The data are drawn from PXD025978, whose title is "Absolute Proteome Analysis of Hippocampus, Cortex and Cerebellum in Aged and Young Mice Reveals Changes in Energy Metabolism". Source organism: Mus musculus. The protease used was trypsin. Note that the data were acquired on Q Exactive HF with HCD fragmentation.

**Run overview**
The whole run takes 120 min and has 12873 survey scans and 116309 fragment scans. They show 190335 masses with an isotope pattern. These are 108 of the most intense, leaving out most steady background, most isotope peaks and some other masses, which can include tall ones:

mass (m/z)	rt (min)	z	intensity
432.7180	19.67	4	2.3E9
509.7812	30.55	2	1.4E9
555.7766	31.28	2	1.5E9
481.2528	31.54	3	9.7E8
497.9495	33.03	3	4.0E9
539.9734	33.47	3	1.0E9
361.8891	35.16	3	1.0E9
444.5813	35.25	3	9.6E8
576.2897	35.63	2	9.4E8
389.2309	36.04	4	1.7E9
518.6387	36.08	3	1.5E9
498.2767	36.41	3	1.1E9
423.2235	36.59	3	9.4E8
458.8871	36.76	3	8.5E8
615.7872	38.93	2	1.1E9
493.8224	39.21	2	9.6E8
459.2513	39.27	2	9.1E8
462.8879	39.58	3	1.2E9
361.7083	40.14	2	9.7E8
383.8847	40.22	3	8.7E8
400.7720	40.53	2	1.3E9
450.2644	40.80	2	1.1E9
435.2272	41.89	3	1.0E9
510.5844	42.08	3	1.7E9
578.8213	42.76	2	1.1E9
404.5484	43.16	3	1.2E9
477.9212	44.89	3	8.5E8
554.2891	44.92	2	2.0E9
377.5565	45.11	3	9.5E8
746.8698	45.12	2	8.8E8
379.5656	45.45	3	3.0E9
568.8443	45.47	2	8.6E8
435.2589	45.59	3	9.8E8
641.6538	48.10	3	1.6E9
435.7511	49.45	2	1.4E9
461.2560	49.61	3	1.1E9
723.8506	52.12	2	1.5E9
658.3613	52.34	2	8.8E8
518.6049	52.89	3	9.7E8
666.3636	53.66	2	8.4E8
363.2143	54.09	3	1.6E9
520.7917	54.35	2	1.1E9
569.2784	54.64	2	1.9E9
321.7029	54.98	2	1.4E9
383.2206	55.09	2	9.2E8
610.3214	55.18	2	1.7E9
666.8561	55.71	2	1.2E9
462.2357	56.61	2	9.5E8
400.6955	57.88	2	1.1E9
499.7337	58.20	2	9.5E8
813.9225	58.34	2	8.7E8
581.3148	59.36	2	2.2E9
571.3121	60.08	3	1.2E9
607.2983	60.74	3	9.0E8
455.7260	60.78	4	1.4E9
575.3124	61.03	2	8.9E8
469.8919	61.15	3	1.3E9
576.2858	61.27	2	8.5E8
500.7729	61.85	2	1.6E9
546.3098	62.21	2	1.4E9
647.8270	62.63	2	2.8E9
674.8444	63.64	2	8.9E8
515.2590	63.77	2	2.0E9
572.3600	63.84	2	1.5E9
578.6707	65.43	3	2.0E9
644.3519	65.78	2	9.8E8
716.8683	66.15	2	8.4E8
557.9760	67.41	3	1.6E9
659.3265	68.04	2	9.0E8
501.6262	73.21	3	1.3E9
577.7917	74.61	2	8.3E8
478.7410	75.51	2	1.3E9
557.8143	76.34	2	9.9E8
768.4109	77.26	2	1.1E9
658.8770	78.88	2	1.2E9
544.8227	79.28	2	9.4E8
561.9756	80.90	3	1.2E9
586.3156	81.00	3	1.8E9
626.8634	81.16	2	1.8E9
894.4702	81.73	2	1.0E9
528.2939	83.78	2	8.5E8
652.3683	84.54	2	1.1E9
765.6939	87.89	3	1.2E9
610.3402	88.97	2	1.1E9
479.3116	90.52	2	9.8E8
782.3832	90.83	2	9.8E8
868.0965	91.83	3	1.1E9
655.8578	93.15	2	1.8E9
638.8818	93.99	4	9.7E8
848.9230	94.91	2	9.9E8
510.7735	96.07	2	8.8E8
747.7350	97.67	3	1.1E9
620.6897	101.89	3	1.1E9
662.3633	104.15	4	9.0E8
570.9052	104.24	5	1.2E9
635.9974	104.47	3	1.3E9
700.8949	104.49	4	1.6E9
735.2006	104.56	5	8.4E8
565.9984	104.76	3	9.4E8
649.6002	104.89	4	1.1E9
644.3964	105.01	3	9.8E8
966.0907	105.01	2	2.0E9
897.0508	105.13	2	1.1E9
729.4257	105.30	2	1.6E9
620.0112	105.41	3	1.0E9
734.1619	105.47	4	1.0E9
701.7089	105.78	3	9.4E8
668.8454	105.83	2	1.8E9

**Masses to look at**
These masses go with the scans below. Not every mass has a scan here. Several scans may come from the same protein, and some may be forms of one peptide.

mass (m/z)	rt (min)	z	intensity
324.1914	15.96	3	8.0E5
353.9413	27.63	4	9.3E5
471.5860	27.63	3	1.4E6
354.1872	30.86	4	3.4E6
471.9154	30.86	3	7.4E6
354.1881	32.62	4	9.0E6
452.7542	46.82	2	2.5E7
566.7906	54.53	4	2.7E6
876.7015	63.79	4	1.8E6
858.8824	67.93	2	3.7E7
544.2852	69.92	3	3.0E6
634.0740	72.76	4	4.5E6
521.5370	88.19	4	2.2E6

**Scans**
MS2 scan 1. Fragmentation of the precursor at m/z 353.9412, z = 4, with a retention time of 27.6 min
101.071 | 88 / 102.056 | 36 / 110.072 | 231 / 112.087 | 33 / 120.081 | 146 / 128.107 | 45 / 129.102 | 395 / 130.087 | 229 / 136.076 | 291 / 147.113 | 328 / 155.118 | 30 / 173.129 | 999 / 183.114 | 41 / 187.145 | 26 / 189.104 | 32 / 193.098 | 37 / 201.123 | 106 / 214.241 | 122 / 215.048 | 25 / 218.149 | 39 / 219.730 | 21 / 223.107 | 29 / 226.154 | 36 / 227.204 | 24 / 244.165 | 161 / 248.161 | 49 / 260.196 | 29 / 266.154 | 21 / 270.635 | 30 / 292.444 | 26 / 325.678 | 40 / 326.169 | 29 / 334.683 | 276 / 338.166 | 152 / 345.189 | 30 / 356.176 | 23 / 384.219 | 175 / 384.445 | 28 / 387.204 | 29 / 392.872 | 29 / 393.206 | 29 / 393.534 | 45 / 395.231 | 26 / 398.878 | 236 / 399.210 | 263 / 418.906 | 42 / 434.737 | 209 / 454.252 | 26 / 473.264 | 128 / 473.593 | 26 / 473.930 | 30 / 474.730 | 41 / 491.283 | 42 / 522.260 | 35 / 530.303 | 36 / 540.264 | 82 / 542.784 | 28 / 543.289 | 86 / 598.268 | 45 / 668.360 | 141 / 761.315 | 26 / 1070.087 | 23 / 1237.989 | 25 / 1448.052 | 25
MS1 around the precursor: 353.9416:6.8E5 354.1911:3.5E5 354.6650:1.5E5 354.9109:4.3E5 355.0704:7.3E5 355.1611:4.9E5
What it could be:
1) SIQCLTVHRNGGK, 0.99
Peak annotations: Imm-Q (101.071) | Imm-H (110.072) | Imm-R-NH3 (112.087) | y1-H2O (129.102) | y1-NH3 (130.087) | y1 (147.113) | a2 (173.129) | b2-H2O (183.114) | b2 (201.123) | y5++ (266.154) | y6-NH3++ (326.169) | y6++ (334.683) | y7++ (384.219) | y8++ (434.737) | y9++ (491.283) | y10++ (542.784) | y6 (668.360)

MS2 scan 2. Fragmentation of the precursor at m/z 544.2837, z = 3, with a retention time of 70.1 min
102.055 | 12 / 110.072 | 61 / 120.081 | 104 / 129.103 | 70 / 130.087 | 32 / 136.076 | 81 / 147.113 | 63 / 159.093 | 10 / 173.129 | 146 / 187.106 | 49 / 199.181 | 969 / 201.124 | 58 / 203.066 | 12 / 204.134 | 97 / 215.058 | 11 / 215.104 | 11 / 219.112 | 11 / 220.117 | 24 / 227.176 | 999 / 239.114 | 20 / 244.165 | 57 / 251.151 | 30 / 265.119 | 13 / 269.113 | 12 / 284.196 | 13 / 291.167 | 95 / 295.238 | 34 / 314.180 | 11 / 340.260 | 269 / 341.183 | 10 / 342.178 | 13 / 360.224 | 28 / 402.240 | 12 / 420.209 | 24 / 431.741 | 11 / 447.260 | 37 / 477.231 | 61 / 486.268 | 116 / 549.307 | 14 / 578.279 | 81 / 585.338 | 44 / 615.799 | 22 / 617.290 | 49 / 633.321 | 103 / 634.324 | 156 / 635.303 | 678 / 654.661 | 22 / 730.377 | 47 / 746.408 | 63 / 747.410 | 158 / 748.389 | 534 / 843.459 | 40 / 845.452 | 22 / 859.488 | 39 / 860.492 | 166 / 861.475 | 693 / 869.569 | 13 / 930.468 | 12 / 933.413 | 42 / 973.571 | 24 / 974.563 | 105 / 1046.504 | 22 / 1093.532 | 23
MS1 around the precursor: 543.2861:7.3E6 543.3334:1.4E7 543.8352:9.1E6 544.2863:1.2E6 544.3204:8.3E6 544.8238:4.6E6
What it could be:
1) SLVTHYCELVGANPK, 0.90
Peak annotations: Imm-E (102.055) | Imm-H (110.072) | y1-H2O (129.103) | y1-NH3 (130.087) | Imm-Y (136.076) | y1 (147.113) | a2 (173.129) | b2 (201.124) | y2 (244.165) | y3-NH3 (341.183) | b6-H2O++ (342.178) | y5 (486.268) | y6 (585.338) | y11++ (615.799) | y9 (930.468) | b8 (933.413) | b9 (1046.504) | y10 (1093.532)

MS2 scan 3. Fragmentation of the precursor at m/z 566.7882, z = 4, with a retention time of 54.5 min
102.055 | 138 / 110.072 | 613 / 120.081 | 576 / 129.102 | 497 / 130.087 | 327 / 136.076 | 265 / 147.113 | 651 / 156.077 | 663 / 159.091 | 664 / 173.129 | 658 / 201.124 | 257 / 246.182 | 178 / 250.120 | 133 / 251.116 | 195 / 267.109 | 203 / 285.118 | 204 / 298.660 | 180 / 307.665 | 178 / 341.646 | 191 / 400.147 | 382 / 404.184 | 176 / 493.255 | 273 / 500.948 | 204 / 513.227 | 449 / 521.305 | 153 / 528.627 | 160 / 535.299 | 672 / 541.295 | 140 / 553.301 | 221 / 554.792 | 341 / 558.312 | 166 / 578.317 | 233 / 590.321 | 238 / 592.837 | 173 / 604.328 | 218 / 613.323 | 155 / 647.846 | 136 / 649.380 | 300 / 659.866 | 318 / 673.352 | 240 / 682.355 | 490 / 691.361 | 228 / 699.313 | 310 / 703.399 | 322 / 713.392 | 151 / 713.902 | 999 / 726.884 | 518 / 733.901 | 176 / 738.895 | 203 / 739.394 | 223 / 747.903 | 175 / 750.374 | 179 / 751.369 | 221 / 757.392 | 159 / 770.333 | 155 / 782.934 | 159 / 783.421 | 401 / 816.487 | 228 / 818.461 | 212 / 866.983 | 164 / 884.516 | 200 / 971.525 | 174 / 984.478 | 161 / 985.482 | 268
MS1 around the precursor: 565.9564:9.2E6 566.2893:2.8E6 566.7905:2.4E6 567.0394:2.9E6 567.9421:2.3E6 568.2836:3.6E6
What it could be:
1) IQDAHRLHHVSSLAWLDEH, 0.99
Peak annotations: Imm-E (102.055) | Imm-H (110.072) | y1 (156.077) | Imm-W (159.091) | y2-H2O (267.109) | y2 (285.118) | y3 (400.147) | y4 (513.227) | b9++ (554.792) | b10++ (604.328) | b11++ (647.846) | b12-H2O++ (682.355) | b12++ (691.361) | y5 (699.313) | b13-H2O++ (738.895) | b13-NH3++ (739.394) | b13++ (747.903) | b14++ (783.421) | b8 (971.525)

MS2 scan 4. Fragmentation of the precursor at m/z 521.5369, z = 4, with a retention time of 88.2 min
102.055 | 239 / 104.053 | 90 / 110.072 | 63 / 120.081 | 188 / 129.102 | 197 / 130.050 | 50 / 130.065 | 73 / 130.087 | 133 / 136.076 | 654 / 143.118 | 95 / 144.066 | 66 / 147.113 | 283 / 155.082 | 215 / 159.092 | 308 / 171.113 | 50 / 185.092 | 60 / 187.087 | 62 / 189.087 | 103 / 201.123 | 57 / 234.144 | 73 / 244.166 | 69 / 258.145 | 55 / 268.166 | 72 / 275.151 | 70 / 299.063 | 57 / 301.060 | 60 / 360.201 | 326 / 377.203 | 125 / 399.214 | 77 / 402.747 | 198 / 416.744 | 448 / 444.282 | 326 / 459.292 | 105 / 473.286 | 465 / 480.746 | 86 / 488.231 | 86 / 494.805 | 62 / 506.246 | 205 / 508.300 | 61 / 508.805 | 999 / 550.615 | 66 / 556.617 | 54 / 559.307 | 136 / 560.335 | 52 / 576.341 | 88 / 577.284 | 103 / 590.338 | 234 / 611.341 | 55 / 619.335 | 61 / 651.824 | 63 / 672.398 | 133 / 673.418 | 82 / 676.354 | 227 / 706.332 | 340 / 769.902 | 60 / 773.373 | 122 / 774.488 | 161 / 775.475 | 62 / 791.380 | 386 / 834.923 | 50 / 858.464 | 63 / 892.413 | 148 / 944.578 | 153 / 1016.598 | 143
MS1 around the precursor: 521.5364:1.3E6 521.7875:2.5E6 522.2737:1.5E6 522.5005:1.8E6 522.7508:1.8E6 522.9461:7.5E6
What it could be:
1) TLRHPNILAYIDGLETEK, 0.99
Peak annotations: Imm-E (102.055) | Imm-H (110.072) | y1-H2O (129.102) | y1-NH3 (130.087) | Imm-Y (136.076) | internal GL-CO (143.118) | y1 (147.113) | internal GL (171.113) | y2-H2O (258.145) | b6++ (360.201) | y3 (377.203) | b7++ (416.744) | b8++ (473.286) | y4-H2O (488.231) | y4 (506.246) | b4 (508.300) | b9++ (508.805) | b10++ (590.338) | y5 (619.335) | y6 (676.354) | y7-H2O (773.373) | y7 (791.380) | b9 (1016.598)

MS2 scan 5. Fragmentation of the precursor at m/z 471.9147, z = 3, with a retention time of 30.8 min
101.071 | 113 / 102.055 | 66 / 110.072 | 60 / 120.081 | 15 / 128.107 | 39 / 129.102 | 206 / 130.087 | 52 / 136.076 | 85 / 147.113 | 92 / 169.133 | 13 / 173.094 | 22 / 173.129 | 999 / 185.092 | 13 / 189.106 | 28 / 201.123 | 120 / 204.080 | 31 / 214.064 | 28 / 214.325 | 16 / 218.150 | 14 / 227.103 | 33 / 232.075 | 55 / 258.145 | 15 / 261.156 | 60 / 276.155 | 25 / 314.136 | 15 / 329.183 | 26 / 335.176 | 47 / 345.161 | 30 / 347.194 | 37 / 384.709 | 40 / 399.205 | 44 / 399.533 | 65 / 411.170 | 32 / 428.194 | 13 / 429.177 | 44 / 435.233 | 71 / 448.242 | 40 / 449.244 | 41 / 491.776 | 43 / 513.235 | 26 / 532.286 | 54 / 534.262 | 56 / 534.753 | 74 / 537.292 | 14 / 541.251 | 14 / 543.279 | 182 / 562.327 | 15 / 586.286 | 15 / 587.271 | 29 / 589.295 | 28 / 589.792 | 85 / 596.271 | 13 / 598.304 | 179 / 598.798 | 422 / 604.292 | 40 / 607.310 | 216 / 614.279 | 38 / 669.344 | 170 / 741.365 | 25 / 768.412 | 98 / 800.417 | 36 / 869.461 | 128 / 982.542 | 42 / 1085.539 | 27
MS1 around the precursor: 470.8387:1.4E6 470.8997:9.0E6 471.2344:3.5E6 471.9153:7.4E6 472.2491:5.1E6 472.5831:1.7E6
Relative to scan 1, the neutral mass is about 0.99 Da heavier. The peaks in common include scan 1's b2 and y1. Shifted by that mass, divided by the ion's charge: that scan's y6 to 669.344, y6++ to 335.176, y7++ to 384.709, y8++ to 435.233, y9++ to 491.776.
What it could be:
1) SIQCLTVHRN(deam)GGK, 0.98
Peak annotations: Imm-Q (101.071) | Imm-H (110.072) | y1-H2O (129.102) | y1-NH3 (130.087) | y1 (147.113) | a2 (173.129) | b2 (201.123) | internal QC-CO (204.080) | internal QC (232.075) | y3 (261.156) | b3 (329.183) | y6++ (335.176) | internal IQC (345.161) | y7++ (384.709) | y8++ (435.233) | y9++ (491.776) | y5 (532.286) | y10++ (543.279) | y11-H2O++ (598.304) | y11-NH3++ (598.798) | y11++ (607.310) | y6 (669.344) | y7 (768.412) | y8 (869.461) | y9 (982.542)

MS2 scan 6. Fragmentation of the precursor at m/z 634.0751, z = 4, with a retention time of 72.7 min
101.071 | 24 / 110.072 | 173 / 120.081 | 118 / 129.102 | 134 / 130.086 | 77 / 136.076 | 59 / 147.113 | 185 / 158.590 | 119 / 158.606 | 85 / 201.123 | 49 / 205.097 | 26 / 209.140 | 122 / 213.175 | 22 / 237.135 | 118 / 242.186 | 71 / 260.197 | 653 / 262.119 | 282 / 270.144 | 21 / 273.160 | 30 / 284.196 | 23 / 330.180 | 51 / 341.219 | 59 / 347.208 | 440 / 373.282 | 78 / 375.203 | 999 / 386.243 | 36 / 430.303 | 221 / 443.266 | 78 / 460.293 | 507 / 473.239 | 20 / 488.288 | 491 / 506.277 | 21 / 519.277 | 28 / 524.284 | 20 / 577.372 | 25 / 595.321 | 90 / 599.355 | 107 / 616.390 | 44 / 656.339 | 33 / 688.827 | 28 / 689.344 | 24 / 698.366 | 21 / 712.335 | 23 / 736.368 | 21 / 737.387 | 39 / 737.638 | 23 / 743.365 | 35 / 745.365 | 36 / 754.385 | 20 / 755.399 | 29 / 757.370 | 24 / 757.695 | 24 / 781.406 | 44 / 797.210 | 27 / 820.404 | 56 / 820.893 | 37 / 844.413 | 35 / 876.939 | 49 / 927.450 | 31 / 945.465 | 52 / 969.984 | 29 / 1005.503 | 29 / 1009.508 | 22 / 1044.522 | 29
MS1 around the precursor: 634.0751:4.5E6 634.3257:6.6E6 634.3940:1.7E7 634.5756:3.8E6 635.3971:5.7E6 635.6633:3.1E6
What it could be:
1) HVSSLAWLDEHTLVTTSHDASVK, 0.99
Peak annotations: Imm-H (110.072) | y1-H2O (129.102) | y1-NH3 (130.086) | y1 (147.113) | a2 (209.140) | b2 (237.135) | y4-H2O (386.243) | y9++ (473.239) | b5-H2O (506.277) | y5 (519.277) | b5 (524.284) | b6 (595.321) | y6 (656.339) | b12++ (688.827) | y13++ (698.366) | b13-H2O++ (736.368) | y20+++ (737.387) | y7 (743.365) | b13++ (745.365) | y14-NH3++ (754.385) | b7 (781.406) | y15++ (820.404) | y8 (844.413) | y16++ (876.939) | y9-H2O (927.450) | y9 (945.465) | y17++ (969.984) | y18++ (1005.503) | b9 (1009.508) | y10 (1044.522)

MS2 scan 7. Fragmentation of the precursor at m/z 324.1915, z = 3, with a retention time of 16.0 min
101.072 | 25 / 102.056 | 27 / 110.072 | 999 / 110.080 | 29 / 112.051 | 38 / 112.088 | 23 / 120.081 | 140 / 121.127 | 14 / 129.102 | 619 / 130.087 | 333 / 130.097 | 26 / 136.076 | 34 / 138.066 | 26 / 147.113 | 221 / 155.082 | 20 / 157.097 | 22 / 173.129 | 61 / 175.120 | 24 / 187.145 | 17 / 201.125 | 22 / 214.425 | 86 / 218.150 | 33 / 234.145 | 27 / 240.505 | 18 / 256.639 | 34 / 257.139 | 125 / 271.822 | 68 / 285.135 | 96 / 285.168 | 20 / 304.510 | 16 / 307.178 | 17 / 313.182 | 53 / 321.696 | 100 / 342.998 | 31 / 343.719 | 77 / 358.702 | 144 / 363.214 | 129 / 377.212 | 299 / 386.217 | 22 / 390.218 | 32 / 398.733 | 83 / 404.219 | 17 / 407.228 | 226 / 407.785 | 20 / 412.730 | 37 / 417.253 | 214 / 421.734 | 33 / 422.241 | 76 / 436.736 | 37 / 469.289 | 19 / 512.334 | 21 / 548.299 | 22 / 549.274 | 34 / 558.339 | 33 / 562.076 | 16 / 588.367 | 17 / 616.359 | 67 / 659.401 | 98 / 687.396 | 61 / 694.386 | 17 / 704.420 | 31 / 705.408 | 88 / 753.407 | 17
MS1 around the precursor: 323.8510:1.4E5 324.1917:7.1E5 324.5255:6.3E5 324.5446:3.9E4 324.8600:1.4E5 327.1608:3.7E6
What it could be:
1) HFARLQAK, 0.99
Peak annotations: Imm-Q (101.072) | Imm-H (110.072) | Imm-R-NH3 (112.088) | Imm-F (120.081) | y1-H2O (129.102) | y1-NH3 (130.087) | y1 (147.113) | y2-NH3 (201.125) | y2 (218.150) | b4++ (256.639) | a2 (257.139) | b2 (285.135) | b5++ (313.182) | y6++ (343.719) | b6++ (377.212) | b7-NH3++ (404.219) | b7++ (412.730) | y7++ (417.253) | internal ARLQ (469.289) | b6 (753.407)

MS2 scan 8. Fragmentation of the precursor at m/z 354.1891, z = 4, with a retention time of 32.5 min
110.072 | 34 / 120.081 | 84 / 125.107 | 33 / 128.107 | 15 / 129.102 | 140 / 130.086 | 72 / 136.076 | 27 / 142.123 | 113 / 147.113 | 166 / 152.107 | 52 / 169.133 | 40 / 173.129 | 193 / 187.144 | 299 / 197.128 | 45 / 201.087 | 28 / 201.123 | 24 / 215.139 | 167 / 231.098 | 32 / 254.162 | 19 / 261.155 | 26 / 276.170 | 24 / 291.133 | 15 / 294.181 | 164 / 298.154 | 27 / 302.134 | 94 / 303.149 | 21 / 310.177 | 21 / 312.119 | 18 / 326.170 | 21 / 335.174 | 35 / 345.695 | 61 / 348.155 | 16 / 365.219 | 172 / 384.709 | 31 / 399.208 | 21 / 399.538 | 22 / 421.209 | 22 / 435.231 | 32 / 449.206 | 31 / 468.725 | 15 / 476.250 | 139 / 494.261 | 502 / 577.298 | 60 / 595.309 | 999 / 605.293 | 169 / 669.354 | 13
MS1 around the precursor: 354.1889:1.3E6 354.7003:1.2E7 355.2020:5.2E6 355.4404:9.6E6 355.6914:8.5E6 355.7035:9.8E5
Same neutral mass as scan 5, at another charge, but 2 min later. Shared peaks include scan 5's b2, y1, y3, y6++, y7++ and y8++.
What it could be:
1) SIQCLTVHRN(deam)GGK, 0.75
Peak annotations: Imm-H (110.072) | y1-H2O (129.102) | y1-NH3 (130.086) | y1 (147.113) | a2 (173.129) | b2 (201.123) | y3 (261.155) | y6++ (335.174) | y7++ (384.709) | y8++ (435.231) | b10++ (577.298)

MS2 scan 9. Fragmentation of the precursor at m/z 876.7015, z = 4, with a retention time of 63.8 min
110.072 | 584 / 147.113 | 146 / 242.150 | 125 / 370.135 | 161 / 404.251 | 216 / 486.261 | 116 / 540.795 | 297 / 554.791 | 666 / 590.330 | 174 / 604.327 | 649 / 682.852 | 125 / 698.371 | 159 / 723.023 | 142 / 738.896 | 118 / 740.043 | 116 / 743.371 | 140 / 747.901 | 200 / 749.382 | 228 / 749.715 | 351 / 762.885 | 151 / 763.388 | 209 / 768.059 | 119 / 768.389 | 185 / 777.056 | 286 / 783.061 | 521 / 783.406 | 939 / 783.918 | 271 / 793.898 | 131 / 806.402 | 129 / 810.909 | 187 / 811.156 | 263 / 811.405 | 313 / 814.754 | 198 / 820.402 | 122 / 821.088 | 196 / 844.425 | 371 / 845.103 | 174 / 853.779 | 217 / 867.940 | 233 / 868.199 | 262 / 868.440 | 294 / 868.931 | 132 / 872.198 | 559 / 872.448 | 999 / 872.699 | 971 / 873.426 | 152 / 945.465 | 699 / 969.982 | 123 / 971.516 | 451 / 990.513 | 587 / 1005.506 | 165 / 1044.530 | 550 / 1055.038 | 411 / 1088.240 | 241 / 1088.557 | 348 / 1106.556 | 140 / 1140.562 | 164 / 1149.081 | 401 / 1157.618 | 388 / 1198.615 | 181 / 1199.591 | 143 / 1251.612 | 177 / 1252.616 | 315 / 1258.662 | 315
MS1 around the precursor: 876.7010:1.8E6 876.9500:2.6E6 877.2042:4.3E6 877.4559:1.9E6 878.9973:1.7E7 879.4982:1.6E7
Compared with scan 6, this peptide measures about 970.51 Da heavier. The peaks in common include scan 6's y7, y8, y9, y10, y13++, y15++, y17++ and y18++.
What it could be:
1) IQDAHRLHHVSSLAWLDEHTLVTTSHDASVK, 0.99
Peak annotations: Imm-H (110.072) | y1 (147.113) | b2 (242.150) | y4 (404.251) | b8++ (486.261) | b9++ (554.791) | b10++ (604.327) | b12-NH3++ (682.852) | y13++ (698.371) | b13-H2O++ (738.896) | y7 (743.371) | b13++ (747.901) | b19+++ (749.382) | b19+++ iso1 (749.715) | y14++ (762.885) | y14++ iso1 (763.388) | b20+++ (783.061) | y15-H2O++ (811.405) | y15++ (820.402) | y8 (844.425) | y23+++ (845.103) | b22+++ (853.779) | b15-NH3++ (867.940) | y16-NH3++ (868.440) | precursor-H2O++++ (872.198) | precursor-NH3++++ (872.448) | precursor-NH3++++ iso1 (872.699) | y9 (945.465) | y17++ (969.982) | b8 (971.516) | b17++ (990.513) | y18++ (1005.506) | y10 (1044.530) | b18++ (1055.038) | y21-NH3++ (1140.562) | y21++ (1149.081) | y11 (1157.618) | y22++ (1198.615) | y12 (1258.662)

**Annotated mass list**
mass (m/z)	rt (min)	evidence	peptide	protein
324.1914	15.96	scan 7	HFARLQAK	Scyl1
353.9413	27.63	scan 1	SIQCLTVHRNGGK	Wdr1
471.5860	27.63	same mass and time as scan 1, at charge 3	SIQCLTVHRNGGK	Wdr1
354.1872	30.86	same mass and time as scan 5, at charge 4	SIQCLTVHRN(deam)GGK	Wdr1
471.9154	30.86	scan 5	SIQCLTVHRN(deam)GGK	Wdr1
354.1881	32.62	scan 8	SIQCLTVHRN(deam)GGK (uncertain)	Wdr1, if the peptide is right
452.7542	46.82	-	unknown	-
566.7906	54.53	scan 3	IQDAHRLHHVSSLAWLDEH	Wdr1
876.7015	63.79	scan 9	IQDAHRLHHVSSLAWLDEHTLVTTSHDASVK	Wdr1
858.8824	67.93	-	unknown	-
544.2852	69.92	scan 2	SLVTHYCELVGANPK	Scyl1
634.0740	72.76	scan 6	HVSSLAWLDEHTLVTTSHDASVK	Wdr1
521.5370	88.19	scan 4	TLRHPNILAYIDGLETEK	Scyl1

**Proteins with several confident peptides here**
- Scans 1, 3, 5, 6 and 9: 4 peptides of WD repeat-containing protein 1 (Wdr1, O88342). These scans cover residues 322-334 and 570-600 of its 606 residues. Scan 8 may belong here too.
- Scans 2, 4 and 7: 3 peptides of N-terminal kinase-like protein (Scyl1, Q9EQC5). These scans cover residues 70-87, 235-249 and 431-438 of its 806 residues.